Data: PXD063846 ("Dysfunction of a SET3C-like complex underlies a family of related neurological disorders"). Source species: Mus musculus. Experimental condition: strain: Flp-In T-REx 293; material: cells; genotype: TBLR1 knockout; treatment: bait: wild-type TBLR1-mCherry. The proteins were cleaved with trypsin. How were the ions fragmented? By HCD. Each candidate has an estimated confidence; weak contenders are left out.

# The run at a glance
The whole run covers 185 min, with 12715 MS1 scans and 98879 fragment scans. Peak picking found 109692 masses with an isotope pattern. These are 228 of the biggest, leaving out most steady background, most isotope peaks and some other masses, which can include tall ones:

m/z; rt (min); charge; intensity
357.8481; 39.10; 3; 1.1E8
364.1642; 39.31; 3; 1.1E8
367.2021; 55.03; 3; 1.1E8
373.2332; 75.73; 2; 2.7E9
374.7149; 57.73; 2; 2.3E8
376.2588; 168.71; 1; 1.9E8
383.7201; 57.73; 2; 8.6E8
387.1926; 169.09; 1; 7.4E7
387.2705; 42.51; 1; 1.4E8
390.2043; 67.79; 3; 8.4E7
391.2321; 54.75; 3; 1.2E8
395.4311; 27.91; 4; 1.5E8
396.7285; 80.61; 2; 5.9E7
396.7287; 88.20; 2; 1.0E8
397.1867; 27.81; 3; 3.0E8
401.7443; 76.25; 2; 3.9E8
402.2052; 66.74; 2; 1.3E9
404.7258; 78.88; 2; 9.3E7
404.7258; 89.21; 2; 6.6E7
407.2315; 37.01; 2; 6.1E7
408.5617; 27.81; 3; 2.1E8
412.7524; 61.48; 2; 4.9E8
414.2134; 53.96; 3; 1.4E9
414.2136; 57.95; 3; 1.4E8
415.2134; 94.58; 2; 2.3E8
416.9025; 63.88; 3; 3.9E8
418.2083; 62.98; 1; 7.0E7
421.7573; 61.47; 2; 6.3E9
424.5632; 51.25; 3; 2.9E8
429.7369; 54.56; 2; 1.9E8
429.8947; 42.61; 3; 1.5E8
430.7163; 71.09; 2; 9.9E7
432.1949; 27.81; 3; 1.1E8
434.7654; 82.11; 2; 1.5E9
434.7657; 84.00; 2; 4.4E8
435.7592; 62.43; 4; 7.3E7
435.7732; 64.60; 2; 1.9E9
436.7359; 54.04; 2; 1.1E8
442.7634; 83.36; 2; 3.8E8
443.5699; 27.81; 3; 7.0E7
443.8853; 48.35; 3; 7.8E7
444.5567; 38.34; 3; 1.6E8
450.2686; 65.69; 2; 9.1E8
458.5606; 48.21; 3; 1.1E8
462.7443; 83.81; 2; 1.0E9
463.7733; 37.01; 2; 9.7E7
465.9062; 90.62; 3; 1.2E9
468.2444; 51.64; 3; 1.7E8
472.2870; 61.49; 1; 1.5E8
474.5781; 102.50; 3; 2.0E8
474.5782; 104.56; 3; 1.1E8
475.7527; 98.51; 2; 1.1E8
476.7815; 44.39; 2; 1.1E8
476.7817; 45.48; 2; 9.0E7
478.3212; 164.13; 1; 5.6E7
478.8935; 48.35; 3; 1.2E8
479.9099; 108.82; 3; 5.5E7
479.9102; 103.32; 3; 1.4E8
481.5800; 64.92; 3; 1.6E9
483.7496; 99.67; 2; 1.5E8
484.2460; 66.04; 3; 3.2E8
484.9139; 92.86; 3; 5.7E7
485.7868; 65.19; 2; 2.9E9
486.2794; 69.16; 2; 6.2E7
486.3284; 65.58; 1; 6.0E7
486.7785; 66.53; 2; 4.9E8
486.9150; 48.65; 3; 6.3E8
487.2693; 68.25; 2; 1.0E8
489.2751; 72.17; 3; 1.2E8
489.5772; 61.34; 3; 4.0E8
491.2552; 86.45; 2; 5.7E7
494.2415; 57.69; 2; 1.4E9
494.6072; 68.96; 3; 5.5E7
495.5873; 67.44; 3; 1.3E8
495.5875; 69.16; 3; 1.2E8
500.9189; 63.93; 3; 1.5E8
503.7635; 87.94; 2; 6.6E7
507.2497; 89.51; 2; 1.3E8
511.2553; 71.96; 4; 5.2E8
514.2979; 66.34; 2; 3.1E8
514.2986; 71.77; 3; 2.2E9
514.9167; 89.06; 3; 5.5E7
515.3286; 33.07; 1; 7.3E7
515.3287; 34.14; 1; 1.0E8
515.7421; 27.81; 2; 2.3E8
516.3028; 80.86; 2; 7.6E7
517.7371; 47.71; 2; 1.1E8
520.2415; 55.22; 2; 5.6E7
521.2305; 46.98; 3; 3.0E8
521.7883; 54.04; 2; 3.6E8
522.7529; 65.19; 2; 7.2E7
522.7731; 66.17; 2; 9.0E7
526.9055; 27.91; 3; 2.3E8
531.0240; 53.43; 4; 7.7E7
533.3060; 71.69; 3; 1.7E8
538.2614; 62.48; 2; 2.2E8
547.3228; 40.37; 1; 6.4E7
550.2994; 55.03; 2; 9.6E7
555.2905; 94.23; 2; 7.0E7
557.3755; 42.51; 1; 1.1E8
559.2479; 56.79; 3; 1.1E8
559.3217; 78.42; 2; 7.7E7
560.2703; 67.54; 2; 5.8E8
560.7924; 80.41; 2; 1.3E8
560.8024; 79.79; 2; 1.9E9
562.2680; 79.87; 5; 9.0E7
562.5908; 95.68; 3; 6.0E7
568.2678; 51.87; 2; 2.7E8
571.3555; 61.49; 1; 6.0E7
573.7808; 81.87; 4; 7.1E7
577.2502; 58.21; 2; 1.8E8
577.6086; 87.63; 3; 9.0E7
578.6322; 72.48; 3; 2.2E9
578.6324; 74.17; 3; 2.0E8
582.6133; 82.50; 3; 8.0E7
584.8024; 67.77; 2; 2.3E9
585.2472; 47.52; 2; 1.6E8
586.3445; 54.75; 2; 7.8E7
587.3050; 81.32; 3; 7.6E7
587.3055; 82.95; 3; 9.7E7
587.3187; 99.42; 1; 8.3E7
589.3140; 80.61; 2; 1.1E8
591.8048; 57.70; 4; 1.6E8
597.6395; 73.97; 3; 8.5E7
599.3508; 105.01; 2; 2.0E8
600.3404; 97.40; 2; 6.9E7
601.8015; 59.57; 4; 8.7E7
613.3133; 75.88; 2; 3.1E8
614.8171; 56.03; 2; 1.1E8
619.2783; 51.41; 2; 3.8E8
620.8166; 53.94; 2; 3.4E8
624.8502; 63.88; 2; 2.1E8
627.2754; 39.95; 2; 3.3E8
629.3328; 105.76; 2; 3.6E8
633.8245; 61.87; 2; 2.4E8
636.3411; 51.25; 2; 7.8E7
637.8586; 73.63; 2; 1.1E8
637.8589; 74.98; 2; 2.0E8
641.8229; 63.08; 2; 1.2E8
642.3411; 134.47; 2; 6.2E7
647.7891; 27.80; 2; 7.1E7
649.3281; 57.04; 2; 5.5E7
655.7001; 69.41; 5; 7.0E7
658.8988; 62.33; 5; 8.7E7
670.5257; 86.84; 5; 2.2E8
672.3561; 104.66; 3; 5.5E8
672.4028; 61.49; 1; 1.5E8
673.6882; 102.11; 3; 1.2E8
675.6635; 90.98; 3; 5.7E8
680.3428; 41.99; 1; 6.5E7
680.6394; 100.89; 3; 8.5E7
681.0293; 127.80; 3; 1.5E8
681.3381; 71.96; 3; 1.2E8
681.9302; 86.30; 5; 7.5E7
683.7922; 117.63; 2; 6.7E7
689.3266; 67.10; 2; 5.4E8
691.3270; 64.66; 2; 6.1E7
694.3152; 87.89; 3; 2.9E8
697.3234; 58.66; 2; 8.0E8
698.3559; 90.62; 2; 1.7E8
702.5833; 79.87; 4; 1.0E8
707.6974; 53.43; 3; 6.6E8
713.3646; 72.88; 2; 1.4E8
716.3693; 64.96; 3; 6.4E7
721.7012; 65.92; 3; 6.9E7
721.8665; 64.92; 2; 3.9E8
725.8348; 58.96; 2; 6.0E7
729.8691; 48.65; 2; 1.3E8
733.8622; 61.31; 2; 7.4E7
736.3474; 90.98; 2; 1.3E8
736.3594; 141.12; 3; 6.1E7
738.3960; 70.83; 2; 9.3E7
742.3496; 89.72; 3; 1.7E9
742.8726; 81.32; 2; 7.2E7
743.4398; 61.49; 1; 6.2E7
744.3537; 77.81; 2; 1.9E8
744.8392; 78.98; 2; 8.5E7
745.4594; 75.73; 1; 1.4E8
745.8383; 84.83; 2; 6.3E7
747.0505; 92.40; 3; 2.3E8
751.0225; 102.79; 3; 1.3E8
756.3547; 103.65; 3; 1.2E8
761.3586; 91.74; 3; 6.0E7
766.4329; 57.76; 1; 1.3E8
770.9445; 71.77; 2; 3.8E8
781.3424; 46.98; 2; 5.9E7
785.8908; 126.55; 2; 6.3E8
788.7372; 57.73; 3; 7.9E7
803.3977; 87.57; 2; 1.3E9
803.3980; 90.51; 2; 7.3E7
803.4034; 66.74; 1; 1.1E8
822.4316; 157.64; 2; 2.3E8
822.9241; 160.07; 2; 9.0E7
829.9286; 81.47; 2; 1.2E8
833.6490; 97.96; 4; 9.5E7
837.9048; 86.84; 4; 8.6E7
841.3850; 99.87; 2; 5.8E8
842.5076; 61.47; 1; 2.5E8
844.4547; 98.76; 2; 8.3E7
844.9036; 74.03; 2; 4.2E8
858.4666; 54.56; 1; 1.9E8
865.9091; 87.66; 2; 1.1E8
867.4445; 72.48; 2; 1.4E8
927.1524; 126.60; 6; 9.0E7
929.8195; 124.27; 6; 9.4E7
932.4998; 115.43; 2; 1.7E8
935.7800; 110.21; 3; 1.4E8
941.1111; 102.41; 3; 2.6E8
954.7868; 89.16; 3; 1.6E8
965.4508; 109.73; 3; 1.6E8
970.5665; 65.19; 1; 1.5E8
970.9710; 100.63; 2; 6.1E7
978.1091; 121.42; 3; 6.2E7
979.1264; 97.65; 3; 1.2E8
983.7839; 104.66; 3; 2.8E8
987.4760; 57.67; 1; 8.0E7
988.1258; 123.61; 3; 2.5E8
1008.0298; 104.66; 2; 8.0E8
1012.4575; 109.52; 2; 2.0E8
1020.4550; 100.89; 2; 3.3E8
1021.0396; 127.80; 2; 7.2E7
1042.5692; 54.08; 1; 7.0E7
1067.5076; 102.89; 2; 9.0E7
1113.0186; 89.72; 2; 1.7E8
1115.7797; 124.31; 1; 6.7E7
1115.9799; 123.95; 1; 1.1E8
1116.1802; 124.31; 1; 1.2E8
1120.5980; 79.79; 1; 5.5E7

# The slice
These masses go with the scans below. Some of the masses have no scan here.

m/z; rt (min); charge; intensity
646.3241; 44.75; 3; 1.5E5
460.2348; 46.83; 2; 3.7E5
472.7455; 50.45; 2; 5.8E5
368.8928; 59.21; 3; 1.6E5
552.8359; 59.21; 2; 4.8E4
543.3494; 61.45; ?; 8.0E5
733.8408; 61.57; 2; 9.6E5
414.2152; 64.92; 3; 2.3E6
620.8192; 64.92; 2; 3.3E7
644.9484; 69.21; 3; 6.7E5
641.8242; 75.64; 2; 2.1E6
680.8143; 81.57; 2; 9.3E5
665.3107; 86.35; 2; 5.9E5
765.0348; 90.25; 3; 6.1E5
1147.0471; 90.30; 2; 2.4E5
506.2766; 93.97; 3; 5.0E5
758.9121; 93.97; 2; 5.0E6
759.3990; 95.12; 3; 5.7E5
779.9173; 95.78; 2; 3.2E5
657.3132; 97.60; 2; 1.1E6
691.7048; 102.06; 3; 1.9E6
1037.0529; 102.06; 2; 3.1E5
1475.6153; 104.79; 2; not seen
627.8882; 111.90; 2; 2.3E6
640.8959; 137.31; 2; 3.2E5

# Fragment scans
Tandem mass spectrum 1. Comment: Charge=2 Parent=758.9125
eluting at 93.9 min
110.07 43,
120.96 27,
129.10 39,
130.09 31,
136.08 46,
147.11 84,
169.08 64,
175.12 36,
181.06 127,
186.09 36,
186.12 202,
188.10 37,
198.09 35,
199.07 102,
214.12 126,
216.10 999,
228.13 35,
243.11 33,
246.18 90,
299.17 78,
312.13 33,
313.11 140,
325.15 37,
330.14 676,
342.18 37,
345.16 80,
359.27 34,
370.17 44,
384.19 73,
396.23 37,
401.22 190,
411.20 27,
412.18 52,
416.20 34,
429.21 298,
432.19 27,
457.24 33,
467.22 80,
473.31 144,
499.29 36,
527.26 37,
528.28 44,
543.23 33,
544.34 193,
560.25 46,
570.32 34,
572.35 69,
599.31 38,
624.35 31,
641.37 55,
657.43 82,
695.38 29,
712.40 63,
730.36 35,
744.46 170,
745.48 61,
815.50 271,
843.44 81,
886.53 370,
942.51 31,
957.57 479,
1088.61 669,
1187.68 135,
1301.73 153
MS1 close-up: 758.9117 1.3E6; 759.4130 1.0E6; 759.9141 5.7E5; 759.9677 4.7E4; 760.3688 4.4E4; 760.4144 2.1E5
ID: SQNVMAAASIANIVK
Match probability: 99%
Alternative assignments: none close
Fragment matches: 129.10 is y1-H2O+; 130.09 is y1-NH3+; 147.11 is y1+; 186.09 is int(AN); 186.12 is int(NV-CO); 188.10 is a2+; 198.09 is b2-H2O+; 199.07 is b2-NH3+; 214.12 is int(NV); 216.10 is b2+; 228.13 is int(NI); 243.11 is int(QN); 246.18 is y2+; 299.17 is int(IAN); 312.13 is b3-H2O+; 313.11 is b3-NH3+; 330.14 is b3+; 342.18 is int(QNV); 345.16 is int(NVM); 359.27 is y3+; 401.22 is a4+; 411.20 is b4-H2O+; 412.18 is b4-NH3+; 416.20 is int(NVMA); 429.21 is b4+; 473.31 is y4+; 544.34 is y5+; 560.25 is b5+; 657.43 is y6+; 744.46 is y7+; 815.50 is y8+; 886.53 is y9+; 957.57 is y10+; 1088.61 is y11+; 1187.68 is y12+; 1301.73 is y13+

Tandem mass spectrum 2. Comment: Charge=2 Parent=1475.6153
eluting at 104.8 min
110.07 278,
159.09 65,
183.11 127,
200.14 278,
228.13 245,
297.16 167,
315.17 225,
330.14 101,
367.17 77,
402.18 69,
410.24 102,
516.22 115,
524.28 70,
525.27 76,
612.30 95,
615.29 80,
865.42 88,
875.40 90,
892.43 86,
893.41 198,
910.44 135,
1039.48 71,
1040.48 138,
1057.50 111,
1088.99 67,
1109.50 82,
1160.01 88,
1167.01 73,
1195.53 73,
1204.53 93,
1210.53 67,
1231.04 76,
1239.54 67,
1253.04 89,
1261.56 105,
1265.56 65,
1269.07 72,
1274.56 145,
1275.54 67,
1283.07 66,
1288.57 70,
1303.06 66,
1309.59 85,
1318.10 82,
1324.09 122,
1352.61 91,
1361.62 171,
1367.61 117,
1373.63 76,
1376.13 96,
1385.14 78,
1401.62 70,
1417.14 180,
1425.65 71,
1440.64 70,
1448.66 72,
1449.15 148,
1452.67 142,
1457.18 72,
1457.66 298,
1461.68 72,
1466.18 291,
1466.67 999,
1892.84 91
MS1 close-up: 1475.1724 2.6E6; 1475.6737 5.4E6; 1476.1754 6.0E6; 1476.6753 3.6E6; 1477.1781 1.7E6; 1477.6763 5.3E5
ID: unidentified

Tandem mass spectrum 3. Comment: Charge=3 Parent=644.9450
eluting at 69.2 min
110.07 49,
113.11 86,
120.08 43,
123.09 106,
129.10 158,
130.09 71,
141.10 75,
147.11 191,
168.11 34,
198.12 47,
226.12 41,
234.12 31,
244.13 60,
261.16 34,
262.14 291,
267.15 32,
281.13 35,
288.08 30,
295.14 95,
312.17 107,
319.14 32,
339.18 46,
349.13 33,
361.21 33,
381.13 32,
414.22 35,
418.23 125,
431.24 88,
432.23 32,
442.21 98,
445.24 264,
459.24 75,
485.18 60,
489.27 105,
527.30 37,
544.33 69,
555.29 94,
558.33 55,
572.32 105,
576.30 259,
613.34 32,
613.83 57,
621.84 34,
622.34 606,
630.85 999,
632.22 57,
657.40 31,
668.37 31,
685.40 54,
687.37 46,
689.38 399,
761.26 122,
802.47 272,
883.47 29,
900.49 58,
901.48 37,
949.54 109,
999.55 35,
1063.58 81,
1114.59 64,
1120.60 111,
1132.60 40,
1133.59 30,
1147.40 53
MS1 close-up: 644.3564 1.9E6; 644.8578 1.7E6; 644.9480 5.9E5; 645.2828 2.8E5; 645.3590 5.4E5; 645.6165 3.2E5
ID: HTDMM[Oxidation]EVDGDVEIPSNK
Match probability: 80%
Alternative assignments: HTDM[Oxidation]MEVDGDVEIPSNK (5%)
Positional isomers that this scan does not fully resolve.
Fragment matches (top candidate): 110.07 is immonium H; 129.10 is y1-H2O+; 130.09 is y1-NH3+; 147.11 is y1+; 244.13 is y2-NH3+; 261.16 is y2+; 381.13 is b6++; 445.24 is y4+; 485.18 is b4+; 558.33 is y5+; 632.22 is b5+; 687.37 is y6+; 761.26 is b6+; 1147.40 is b10+

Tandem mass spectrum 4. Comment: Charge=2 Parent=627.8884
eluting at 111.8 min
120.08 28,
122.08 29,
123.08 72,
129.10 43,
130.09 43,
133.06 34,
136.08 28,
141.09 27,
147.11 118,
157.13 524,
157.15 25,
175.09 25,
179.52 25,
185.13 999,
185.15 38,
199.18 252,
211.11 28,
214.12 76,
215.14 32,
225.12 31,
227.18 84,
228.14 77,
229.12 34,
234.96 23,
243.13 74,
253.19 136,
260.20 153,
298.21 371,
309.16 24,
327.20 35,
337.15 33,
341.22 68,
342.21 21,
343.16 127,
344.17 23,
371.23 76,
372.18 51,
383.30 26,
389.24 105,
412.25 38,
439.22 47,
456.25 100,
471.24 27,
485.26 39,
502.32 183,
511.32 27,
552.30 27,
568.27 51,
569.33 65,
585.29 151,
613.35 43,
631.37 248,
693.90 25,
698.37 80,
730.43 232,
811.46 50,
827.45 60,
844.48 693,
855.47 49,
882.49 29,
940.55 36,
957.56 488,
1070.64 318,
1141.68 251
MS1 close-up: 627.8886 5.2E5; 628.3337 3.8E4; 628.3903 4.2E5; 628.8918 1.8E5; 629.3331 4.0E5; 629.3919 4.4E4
ID: IALLNVELELK
Match probability: 99%
Alternative assignments: none close
Fragment matches: 129.10 is y1-H2O+; 130.09 is y1-NH3+; 147.11 is y1+; 157.13 is a2+; 185.13 is b2+; 199.18 is int(LL-CO); 211.11 is int(VE-H2O); 214.12 is int(NV); 215.14 is int(EL-CO); 225.12 is int(EL-H2O); 227.18 is int(LL); 228.14 is int(LN); 229.12 is int(VE); 243.13 is int(EL); 260.20 is y2+; 298.21 is b3+; 327.20 is int(LNV); 341.22 is int(LLN); 343.16 is int(NVE); 371.23 is y3-H2O+; 372.18 is int(ELE); 389.24 is y3+; 456.25 is int(LNVE); 485.26 is int(ELEL); 502.32 is y4+; 613.35 is y5-H2O+; 631.37 is y5+; 730.43 is y6+; 827.45 is y7-NH3+; 844.48 is y7+; 957.56 is y8+; 1070.64 is y9+; 1141.68 is y10+

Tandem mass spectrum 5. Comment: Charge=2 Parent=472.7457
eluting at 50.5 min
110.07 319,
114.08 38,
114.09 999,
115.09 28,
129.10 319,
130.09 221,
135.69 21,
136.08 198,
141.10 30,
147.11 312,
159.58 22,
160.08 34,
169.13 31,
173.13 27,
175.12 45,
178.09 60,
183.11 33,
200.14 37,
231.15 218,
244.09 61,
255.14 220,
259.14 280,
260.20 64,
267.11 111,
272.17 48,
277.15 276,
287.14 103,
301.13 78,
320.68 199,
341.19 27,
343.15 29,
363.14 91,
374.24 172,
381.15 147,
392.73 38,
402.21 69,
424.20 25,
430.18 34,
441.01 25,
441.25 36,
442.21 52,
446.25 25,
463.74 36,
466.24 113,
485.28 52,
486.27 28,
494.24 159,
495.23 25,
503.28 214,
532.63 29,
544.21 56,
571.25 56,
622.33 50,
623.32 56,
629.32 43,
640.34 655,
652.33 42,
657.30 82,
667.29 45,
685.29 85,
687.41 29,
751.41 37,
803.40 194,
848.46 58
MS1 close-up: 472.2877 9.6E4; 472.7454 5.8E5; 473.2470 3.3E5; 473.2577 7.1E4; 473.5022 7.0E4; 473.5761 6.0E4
ID: [Acetyl]-VYHENIK
Match probability: 85%
Alternative assignments: none close
Fragment matches: 110.07 is immonium H; 114.09 is a1+; 129.10 is y1-H2O+; 130.09 is y1-NH3+; 136.08 is immonium Y; 147.11 is y1+; 244.09 is int(EN); 260.20 is y2+; 267.11 is int(HE); 277.15 is a2+; 287.14 is b2-H2O+; 301.13 is int(YH); 320.68 is y5++; 343.15 is b5++; 363.14 is int(HEN-H2O); 374.24 is y3+; 381.15 is int(HEN); 402.21 is y6++; 424.20 is b3-H2O+; 430.18 is int(YHE); 442.21 is b3+; 463.74 is prec-H2O++; 485.28 is y4-H2O+; 494.24 is int(HENI); 503.28 is y4+; 544.21 is int(YHEN); 571.25 is b4+; 622.33 is y5-H2O+; 623.32 is y5-NH3+; 640.34 is y5+; 657.30 is a5+; 667.29 is b5-H2O+; 685.29 is b5+; 803.40 is y6+

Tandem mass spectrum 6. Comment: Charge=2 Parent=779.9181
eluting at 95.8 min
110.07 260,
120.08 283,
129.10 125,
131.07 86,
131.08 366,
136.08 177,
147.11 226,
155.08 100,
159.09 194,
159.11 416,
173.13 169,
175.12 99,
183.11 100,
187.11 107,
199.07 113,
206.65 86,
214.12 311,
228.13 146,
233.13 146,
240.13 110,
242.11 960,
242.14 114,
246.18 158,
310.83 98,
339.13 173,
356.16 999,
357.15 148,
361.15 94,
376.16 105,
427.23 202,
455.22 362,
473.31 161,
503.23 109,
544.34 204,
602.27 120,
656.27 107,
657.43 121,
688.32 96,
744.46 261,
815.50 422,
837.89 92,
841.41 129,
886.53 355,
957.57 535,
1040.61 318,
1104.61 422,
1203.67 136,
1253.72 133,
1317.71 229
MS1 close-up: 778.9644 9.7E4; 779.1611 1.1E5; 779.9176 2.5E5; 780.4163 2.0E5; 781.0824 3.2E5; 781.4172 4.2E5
Relative to scan 1, the neutral mass is about 42.01 Da heavier. Recurring here: scan 1's y2+, y4+, y5+, y6+, y7+, y8+, y9+ and y10+. Shifted by that mass: that scan's b5+ to 602.27.
ID: [Delta:H(2)C(2)]-SQNVM[Oxidation]AAASIANIVK
Match probability: 75%
Alternative assignments: none close
Fragment matches: 129.10 is y1-H2O+; 147.11 is y1+; 214.12 is a2+; 228.13 is int(NI); 242.11 is b2+; 246.18 is y2+; 339.13 is b3-NH3+; 356.16 is b3+; 361.15 is int(NVM[Oxidation]); 427.23 is a4+; 455.22 is b4+; 473.31 is y4+; 544.34 is y5+; 602.27 is b5+; 656.27 is b6-NH3+; 657.43 is y6+; 744.46 is y7+; 815.50 is y8+; 886.53 is y9+; 957.57 is y10+; 1040.61 is y11-CH4SO+; 1104.61 is y11+; 1203.67 is y12+; 1253.72 is y13-CH4SO+; 1317.71 is y13+

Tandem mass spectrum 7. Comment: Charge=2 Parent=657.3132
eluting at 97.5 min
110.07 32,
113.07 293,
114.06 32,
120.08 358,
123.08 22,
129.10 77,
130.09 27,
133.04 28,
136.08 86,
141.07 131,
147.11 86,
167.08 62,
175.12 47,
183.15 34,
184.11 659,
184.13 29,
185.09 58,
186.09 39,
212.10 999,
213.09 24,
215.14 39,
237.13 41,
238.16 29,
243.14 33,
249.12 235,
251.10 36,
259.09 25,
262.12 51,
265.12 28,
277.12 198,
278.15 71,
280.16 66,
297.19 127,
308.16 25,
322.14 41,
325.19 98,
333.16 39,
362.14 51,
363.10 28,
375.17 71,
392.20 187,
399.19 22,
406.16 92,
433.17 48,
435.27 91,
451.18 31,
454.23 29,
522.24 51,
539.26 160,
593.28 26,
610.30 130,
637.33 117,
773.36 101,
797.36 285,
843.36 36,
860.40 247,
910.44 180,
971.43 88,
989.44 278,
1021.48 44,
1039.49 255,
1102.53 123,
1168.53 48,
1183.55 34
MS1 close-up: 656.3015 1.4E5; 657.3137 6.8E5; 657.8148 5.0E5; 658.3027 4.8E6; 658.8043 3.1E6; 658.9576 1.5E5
ID: [Delta:H(2)C(2)]-NALESYAFNMK
Match probability: 85%
Alternative assignments: none close
Fragment matches: 113.07 is a1+; 120.08 is immonium F; 129.10 is y1-H2O+; 130.09 is y1-NH3+; 136.08 is immonium Y; 141.07 is b1+; 147.11 is y1+; 184.11 is a2+; 212.10 is b2+; 215.14 is int(LE-CO); 243.14 is int(LE); 251.10 is int(SY); 262.12 is int(FN); 278.15 is y2+; 297.19 is a3+; 308.16 is b3-NH3+; 322.14 is int(SYA); 325.19 is b3+; 333.16 is int(AFN); 375.17 is y3-NH3+; 392.20 is y3+; 451.18 is int(ESYA); 454.23 is b4+; 522.24 is y4-NH3+; 539.26 is y4+; 593.28 is y5-NH3+; 610.30 is y5+; 773.36 is y6+; 860.40 is y7+; 971.43 is y8-H2O+; 989.44 is y8+; 1102.53 is y9+

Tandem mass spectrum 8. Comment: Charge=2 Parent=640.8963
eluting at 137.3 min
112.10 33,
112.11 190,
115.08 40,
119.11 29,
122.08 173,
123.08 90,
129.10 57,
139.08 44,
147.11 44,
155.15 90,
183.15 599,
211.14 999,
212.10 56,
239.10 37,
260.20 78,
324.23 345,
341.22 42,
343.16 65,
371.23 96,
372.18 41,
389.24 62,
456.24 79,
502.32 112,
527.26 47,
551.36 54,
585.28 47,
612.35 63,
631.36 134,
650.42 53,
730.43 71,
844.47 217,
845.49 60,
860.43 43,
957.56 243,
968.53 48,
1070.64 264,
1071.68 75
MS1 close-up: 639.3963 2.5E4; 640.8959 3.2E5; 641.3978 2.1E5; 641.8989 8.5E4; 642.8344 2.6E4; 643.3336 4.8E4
Compared with scan 4, the neutral mass is about 26.02 Da heavier. The peaks in common include that scan's y2+, y3+, y4+, y5+, y6+, y7+, y8+ and y9+. Moved by the same mass: that scan's b2+ to 211.14, b3+ to 324.23.
ID: [Delta:H(2)C(2)]-IALLNVELELK
Match probability: 85%
Alternative assignments: none close
Fragment matches: 112.11 is a1+; 129.10 is y1-H2O+; 147.11 is y1+; 183.15 is a2+; 211.14 is b2+; 260.20 is y2+; 324.23 is b3+; 341.22 is int(LLN); 371.23 is y3-H2O+; 389.24 is y3+; 456.24 is int(LNVE); 502.32 is y4+; 551.36 is b5+; 631.36 is y5+; 650.42 is b6+; 730.43 is y6+; 844.47 is y7+; 957.56 is y8+; 1070.64 is y9+

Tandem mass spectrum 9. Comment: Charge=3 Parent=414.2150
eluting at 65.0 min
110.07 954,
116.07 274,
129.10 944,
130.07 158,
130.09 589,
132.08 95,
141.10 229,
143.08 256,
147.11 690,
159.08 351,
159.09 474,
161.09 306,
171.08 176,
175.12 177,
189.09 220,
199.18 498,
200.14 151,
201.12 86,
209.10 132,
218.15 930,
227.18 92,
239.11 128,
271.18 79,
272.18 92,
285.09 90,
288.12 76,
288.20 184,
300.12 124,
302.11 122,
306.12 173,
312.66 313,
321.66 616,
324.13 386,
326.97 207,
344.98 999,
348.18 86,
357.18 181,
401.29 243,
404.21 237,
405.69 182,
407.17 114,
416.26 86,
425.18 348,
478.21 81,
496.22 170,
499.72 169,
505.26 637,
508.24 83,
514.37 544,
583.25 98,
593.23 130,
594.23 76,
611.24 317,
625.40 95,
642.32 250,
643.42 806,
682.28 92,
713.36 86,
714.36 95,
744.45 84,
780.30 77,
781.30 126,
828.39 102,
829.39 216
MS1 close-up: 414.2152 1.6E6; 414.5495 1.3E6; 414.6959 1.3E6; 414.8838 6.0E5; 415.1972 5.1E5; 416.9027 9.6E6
ID: IIWDAHTGEAK
Match probability: 99%
Alternative assignments: none close
Fragment matches: 110.07 is immonium H; 129.10 is y1-H2O+; 130.09 is y1-NH3+; 147.11 is y1+; 159.08 is int(TG); 159.09 is immonium W; 199.18 is a2+; 200.14 is y2-H2O+; 201.12 is y2-NH3+; 209.10 is int(AH); 218.15 is y2+; 227.18 is b2+; 239.11 is int(HT); 288.12 is int(TGE); 302.11 is int(WD); 312.66 is y6-H2O++; 321.66 is y6++; 324.13 is int(DAH); 348.18 is y7-H2O++; 357.18 is y7++; 404.21 is y4+; 405.69 is y8-H2O++; 425.18 is int(DAHT); 505.26 is y5+; 642.32 is y6+; 713.36 is y7+; 828.39 is y8+

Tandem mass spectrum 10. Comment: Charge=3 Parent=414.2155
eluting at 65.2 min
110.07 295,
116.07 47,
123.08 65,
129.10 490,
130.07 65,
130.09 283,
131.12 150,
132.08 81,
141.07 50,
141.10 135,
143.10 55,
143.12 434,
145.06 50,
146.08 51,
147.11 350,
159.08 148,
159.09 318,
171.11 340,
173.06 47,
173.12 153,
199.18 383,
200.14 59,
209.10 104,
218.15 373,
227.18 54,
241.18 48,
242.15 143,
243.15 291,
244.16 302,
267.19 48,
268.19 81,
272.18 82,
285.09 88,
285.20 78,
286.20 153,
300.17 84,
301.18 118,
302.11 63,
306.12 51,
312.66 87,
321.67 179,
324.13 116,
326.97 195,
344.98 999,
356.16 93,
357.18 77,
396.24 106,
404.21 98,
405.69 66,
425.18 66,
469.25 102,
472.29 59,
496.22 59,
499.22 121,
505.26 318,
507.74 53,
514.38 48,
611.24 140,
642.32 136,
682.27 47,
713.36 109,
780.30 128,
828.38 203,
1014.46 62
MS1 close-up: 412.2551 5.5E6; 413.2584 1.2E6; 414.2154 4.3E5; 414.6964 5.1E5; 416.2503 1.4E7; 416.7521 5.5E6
The same precursor as scan 9 and at about the same time. The peaks in common include that scan's y2+, y4+, y5+, y6+, y6++, y7+, y7++ and y8+.
ID: IIWDAHTGEAK
Match probability: 99%
Alternative assignments: none close
Fragment matches: 110.07 is immonium H; 129.10 is y1-H2O+; 130.09 is y1-NH3+; 147.11 is y1+; 159.09 is immonium W; 199.18 is a2+; 200.14 is y2-H2O+; 218.15 is y2+; 227.18 is b2+; 312.66 is y6-H2O++; 321.67 is y6++; 324.13 is int(DAH); 357.18 is y7++; 404.21 is y4+; 405.69 is y8-H2O++; 425.18 is int(DAHT); 499.22 is y9-NH3++; 505.26 is y5+; 507.74 is y9++; 642.32 is y6+; 713.36 is y7+; 828.38 is y8+; 1014.46 is y9+

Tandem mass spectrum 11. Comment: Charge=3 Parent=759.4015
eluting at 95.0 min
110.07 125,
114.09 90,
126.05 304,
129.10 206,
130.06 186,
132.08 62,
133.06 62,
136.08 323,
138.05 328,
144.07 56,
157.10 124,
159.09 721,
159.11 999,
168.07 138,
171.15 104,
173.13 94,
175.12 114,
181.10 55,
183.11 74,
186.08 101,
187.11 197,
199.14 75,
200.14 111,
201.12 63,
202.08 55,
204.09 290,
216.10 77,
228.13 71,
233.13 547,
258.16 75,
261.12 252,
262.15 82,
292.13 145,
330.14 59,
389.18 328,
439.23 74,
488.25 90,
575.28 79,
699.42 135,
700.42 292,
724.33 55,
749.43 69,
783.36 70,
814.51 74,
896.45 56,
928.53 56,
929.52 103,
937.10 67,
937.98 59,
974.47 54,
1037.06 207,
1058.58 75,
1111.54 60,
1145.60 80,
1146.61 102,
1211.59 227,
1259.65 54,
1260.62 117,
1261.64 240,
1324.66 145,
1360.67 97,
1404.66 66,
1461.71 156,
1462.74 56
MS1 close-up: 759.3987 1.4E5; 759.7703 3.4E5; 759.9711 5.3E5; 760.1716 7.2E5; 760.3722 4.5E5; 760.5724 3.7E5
ID: VVTLAQHISEVITQDYTR plus O-linked sugar of composition HexNAc1 (+203.079 Da), site not determined
Match probability: 90%
Alternative assignments: none close
Fragment matches: 110.07 is immonium H; 136.08 is immonium Y; 138.05 is HexNAc fragment; 144.07 is HexNAc fragment; 168.07 is HexNAc-2H2O; 171.15 is a2+; 175.12 is y1+; 186.08 is HexNAc-H2O; 199.14 is b2+; 204.09 is HexNAc; 258.16 is y2-H2O+; 439.23 is y3+; 749.43 is b7+; 783.36 is y6+; 896.45 is y7+; 937.98 is y16++; 1037.06 is Y0++; 1211.59 is y10+; 1324.66 is y11+; 1461.71 is y12+

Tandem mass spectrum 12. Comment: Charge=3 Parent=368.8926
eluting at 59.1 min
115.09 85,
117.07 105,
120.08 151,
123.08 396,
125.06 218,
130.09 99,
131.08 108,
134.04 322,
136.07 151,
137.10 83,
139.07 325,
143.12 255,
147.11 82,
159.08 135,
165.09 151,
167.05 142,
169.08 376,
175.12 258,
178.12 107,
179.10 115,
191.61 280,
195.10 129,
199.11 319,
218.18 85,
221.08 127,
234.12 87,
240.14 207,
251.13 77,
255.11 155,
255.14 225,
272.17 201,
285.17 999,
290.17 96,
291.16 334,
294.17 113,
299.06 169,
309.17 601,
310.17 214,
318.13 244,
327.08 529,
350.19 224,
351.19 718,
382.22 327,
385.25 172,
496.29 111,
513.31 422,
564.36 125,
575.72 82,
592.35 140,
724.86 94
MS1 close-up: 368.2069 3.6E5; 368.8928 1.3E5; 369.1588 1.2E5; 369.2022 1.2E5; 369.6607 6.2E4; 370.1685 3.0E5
ID: RGAPPLQLPR
Match probability: 99%
Alternative assignments: none close
Fragment matches: 175.12 is y1+; 191.61 is b4++; 240.14 is b5++; 255.14 is y2-NH3+; 272.17 is y2+; 285.17 is b3+; 382.22 is b4+; 385.25 is y3+; 496.29 is y4-NH3+; 513.31 is y4+; 564.36 is a6+; 592.35 is b6+

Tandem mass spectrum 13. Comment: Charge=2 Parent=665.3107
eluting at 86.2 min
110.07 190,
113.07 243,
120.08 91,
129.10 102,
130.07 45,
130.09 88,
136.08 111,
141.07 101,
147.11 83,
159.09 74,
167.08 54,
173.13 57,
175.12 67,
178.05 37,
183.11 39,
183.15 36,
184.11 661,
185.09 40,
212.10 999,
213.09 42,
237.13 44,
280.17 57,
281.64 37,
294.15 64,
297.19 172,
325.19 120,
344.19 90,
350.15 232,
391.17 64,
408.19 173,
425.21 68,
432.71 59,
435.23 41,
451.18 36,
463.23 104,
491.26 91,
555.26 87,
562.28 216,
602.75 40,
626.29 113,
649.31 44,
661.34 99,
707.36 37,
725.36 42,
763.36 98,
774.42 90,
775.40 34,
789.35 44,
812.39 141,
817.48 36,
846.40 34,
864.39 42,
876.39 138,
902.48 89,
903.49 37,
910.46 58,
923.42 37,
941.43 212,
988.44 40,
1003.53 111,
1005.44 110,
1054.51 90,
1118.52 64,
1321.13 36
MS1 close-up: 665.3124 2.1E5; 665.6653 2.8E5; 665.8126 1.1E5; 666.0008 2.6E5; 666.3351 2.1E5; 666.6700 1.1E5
Against scan 7, this peptide measures about 15.99 Da heavier. The peaks in common include scan 7's b1+, b2+, b3+ and y1+. Shifted by that mass: that scan's y2+ to 294.15, y3+ to 408.19, y4+ to 555.26, y5+ to 626.29, y6+ to 789.35.
ID: [Delta:H(2)C(2)]-NALESYAFNM[Oxidation]K
Match probability: 85%
Alternative assignments: none close
Fragment matches: 113.07 is a1+; 120.08 is immonium F; 129.10 is y1-H2O+; 130.09 is y1-NH3+; 136.08 is immonium Y; 141.07 is b1+; 147.11 is y1+; 184.11 is a2+; 212.10 is b2+; 294.15 is y2+; 297.19 is a3+; 325.19 is b3+; 344.19 is y3-CH4SO+; 391.17 is y3-NH3+; 408.19 is y3+; 451.18 is int(ESYA); 491.26 is y4-CH4SO+; 555.26 is y4+; 626.29 is y5+; 725.36 is y6-CH4SO+; 789.35 is y6+; 876.39 is y7+; 941.43 is y8-CH4SO+; 1005.44 is y8+; 1118.52 is y9+

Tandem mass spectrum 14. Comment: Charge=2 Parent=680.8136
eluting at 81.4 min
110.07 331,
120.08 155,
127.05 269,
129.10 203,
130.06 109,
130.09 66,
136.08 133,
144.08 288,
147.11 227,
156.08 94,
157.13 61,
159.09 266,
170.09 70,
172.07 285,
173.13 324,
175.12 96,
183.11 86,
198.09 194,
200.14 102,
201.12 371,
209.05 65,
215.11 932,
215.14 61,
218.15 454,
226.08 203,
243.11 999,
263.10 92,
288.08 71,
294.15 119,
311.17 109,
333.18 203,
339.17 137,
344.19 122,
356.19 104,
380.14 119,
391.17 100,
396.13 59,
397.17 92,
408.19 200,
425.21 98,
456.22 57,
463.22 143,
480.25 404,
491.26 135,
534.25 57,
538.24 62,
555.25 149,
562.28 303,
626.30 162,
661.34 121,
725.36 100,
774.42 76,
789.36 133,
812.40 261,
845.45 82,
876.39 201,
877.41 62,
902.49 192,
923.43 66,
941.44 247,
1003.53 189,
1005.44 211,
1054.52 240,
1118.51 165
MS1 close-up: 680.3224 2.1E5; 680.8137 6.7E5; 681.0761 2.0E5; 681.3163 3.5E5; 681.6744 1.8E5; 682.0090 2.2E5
Relative to scan 13, this peptide measures about 31.01 Da heavier. The peaks in common include that scan's y2+, y3+, y4+, y5+, y6+, y7+, y8+ and y9+. Moved by the same mass: scan 13's b1+ to 172.07, b2+ to 243.11, b3+ to 356.19.
ID: [Carbamidomethyl]-NALESYAFNM[Oxidation]K
Match probability: 80%
Alternative assignments: none close
Fragment matches: 120.08 is immonium F; 129.10 is y1-H2O+; 130.09 is y1-NH3+; 136.08 is immonium Y; 144.08 is a1+; 147.11 is y1+; 172.07 is b1+; 215.11 is a2+; 226.08 is b2-NH3+; 243.11 is b2+; 294.15 is y2+; 339.17 is b3-NH3+; 344.19 is y3-CH4SO+; 356.19 is b3+; 391.17 is y3-NH3+; 408.19 is y3+; 491.26 is y4-CH4SO+; 538.24 is y4-NH3+; 555.25 is y4+; 626.30 is y5+; 725.36 is y6-CH4SO+; 789.36 is y6+; 812.40 is y7-CH4SO+; 876.39 is y7+; 941.44 is y8-CH4SO+; 1005.44 is y8+; 1054.52 is y9-CH4SO+; 1118.51 is y9+

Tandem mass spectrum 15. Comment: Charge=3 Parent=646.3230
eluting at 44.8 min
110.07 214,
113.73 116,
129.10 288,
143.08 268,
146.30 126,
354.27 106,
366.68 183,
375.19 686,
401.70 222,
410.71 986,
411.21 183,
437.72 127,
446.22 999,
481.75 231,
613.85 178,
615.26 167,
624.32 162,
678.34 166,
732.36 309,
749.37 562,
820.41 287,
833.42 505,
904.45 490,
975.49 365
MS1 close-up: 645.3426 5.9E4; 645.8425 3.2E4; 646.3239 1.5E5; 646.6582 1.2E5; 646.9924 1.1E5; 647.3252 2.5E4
ID: QQHAAAAAAAAAATNQQGSAK
Match probability: 90%
Alternative assignments: none close
Fragment matches: 110.07 is immonium H; 129.10 is y1-H2O+; 143.08 is int(AA); 366.68 is y7++; 375.19 is b8++; 401.70 is b9-H2O++; 410.71 is b9++; 437.72 is b10-NH3++; 446.22 is b10++; 481.75 is b11++; 678.34 is b7+; 732.36 is y7+; 749.37 is b8+; 820.41 is b9+; 833.42 is y8+; 904.45 is y9+; 975.49 is y10+

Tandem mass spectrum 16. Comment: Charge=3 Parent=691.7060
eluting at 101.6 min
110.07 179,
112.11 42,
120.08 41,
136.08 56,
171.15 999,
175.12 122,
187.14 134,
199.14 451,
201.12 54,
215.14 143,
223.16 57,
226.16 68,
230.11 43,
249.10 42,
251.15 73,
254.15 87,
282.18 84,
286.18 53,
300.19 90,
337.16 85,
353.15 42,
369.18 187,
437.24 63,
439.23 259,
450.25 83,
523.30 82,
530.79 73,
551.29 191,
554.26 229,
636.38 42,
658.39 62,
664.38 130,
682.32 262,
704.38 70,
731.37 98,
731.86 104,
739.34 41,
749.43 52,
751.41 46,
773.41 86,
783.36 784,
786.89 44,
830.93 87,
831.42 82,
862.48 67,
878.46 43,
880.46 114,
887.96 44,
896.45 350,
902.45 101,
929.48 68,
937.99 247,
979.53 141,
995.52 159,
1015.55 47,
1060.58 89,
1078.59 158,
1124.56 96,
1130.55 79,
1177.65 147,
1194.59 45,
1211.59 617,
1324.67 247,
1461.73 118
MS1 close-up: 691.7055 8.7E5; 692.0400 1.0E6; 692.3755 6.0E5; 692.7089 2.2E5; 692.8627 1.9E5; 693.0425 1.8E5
ID: VVTLAQHISEVITQDYTR
Match probability: 99%
Alternative assignments: none close
Fragment matches: 110.07 is immonium H; 136.08 is immonium Y; 171.15 is a2+; 175.12 is y1+; 187.14 is int(TL-CO); 199.14 is b2+; 201.12 is int(VT); 215.14 is int(TL); 223.16 is int(HI-CO); 230.11 is int(TQ); 251.15 is int(HI); 282.18 is b3-H2O+; 286.18 is int(TLA); 300.19 is b3+; 337.16 is int(AQH); 439.23 is y3+; 450.25 is int(LAQH); 530.79 is b10-H2O++; 554.26 is y4+; 682.32 is y5+; 731.37 is y12++; 731.86 is y12++ M+1; 749.43 is b7+; 751.41 is b14-H2O++; 783.36 is y6+; 786.89 is y13-NH3++; 896.45 is y7+; 937.99 is y16++; 995.52 is y8+; 1060.58 is b10-H2O+; 1078.59 is b10+; 1124.56 is y9+; 1177.65 is b11+; 1211.59 is y10+; 1324.67 is y11+; 1461.73 is y12+

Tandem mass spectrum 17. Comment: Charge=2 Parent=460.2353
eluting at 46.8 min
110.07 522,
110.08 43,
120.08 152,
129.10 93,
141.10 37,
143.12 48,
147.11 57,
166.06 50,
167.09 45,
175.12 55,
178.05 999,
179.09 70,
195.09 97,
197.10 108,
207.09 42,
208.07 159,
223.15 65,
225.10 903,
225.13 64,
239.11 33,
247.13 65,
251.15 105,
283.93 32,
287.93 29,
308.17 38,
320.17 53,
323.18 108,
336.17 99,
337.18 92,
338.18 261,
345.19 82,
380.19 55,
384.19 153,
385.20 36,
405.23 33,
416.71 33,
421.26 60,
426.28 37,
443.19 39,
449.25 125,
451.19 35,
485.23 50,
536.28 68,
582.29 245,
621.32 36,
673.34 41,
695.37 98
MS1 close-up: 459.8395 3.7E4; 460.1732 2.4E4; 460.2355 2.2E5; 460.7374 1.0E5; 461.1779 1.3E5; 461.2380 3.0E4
ID: SHLPTHLD
Match probability: 99%
Alternative assignments: none close
Fragment matches: 110.07 is immonium H; 197.10 is a2+; 207.09 is b2-H2O+; 223.15 is int(HL-CO); 225.10 is b2+; 239.11 is int(TH); 247.13 is y2+; 251.15 is int(HL); 320.17 is b3-H2O+; 336.17 is int(PTH); 337.18 is b6++; 338.18 is b3+; 384.19 is y3+; 416.71 is y7++; 449.25 is int(HLPT); 485.23 is y4+; 536.28 is b5+; 582.29 is y5+; 673.34 is b6+; 695.37 is y6+

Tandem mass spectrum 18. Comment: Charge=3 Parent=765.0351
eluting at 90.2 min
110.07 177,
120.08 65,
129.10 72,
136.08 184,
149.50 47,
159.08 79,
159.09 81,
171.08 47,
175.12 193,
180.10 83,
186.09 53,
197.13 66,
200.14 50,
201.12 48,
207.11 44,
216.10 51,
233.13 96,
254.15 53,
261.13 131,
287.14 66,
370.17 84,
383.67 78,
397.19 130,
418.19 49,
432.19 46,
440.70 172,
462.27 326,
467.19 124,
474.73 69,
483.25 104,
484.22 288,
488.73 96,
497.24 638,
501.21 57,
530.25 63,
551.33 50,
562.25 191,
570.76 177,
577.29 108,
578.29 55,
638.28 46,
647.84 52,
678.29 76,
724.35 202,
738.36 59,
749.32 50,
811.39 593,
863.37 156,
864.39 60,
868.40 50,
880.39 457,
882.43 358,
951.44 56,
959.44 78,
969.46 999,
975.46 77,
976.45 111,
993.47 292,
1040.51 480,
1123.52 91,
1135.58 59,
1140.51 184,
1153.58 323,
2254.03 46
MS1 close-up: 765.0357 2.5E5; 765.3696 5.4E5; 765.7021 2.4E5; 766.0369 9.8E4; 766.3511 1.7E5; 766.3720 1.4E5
ID: PGTNNPNANLM[Oxidation]LASASFDSTVR
Match probability: 99%
Alternative assignments: none close
Fragment matches: 120.08 is immonium F; 159.08 is int(GT); 175.12 is y1+; 186.09 is int(NA); 201.12 is int(TV); 216.10 is int(TN); 233.13 is int(LM[Oxidation]-CO); 261.13 is int(LM[Oxidation]); 370.17 is b4+; 397.19 is int(NPNA); 462.27 is y4+; 467.19 is b5-NH3+; 484.22 is b5+; 577.29 is y5+; 678.29 is b7-NH3+; 724.35 is y6+; 749.32 is b8-NH3+; 811.39 is y7+; 863.37 is b9-NH3+; 880.39 is b9+; 882.43 is y8+; 951.44 is y9-H2O+; 969.46 is y9+; 975.46 is b10-H2O+; 976.45 is b10-NH3+; 993.47 is b10+; 1040.51 is y10+; 1135.58 is y11-H2O+; 1140.51 is b11+; 1153.58 is y11+

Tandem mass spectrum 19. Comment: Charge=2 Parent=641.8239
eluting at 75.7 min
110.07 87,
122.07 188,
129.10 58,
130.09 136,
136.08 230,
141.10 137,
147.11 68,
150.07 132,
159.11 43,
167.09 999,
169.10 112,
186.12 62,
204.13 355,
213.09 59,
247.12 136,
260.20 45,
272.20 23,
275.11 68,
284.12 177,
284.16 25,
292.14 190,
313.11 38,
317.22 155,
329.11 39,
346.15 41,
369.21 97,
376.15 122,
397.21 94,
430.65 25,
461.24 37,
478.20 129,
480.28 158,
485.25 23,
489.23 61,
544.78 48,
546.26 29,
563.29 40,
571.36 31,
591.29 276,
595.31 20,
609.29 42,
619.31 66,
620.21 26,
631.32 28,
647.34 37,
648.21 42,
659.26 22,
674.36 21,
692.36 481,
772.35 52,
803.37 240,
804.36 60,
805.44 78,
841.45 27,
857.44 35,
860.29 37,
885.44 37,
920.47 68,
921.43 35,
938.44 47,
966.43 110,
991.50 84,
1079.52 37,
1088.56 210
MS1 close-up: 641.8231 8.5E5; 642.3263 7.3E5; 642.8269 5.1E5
ID: [Delta:H(2)C(2)]-M[Oxidation]KETAEAYLGK
Match probability: 30%
Alternative assignments: none close
Fragment matches: 129.10 is y1-H2O+; 130.09 is y1-NH3+; 136.08 is immonium Y; 147.11 is y1+; 186.12 is y2-H2O+; 204.13 is y2+; 317.22 is y3+; 480.28 is y4+; 803.37 is b7+; 966.43 is b8+

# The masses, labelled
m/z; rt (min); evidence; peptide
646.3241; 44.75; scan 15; QQHAAAAAAAAAATNQQGSAK
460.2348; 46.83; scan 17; SHLPTHLD
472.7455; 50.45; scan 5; [Acetyl]-VYHENIK
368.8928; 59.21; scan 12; RGAPPLQLPR
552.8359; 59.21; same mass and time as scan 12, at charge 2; RGAPPLQLPR
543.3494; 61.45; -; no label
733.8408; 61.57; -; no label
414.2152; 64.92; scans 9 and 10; IIWDAHTGEAK
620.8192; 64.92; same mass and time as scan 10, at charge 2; IIWDAHTGEAK
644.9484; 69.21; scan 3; HTDMM[Oxidation]EVDGDVEIPSNK (site uncertain)
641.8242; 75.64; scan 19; [Delta:H(2)C(2)]-M[Oxidation]KETAEAYLGK (only a guess)
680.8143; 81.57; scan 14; [Carbamidomethyl]-NALESYAFNM[Oxidation]K (uncertain)
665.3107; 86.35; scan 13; [Delta:H(2)C(2)]-NALESYAFNM[Oxidation]K
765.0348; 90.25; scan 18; PGTNNPNANLM[Oxidation]LASASFDSTVR
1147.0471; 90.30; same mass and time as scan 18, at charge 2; PGTNNPNANLM[Oxidation]LASASFDSTVR
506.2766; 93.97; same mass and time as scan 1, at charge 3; SQNVMAAASIANIVK
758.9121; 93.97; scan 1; SQNVMAAASIANIVK
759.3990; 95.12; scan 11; VVTLAQHISEVITQDYTR, carrying O-linked sugar of composition HexNAc1 (+203.079 Da) at an undetermined site
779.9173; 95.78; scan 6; [Delta:H(2)C(2)]-SQNVM[Oxidation]AAASIANIVK (uncertain)
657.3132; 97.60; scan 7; [Delta:H(2)C(2)]-NALESYAFNMK
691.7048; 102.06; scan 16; VVTLAQHISEVITQDYTR
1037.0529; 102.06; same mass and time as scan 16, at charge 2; VVTLAQHISEVITQDYTR
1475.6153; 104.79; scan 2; no label
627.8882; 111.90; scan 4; IALLNVELELK
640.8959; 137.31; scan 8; [Delta:H(2)C(2)]-IALLNVELELK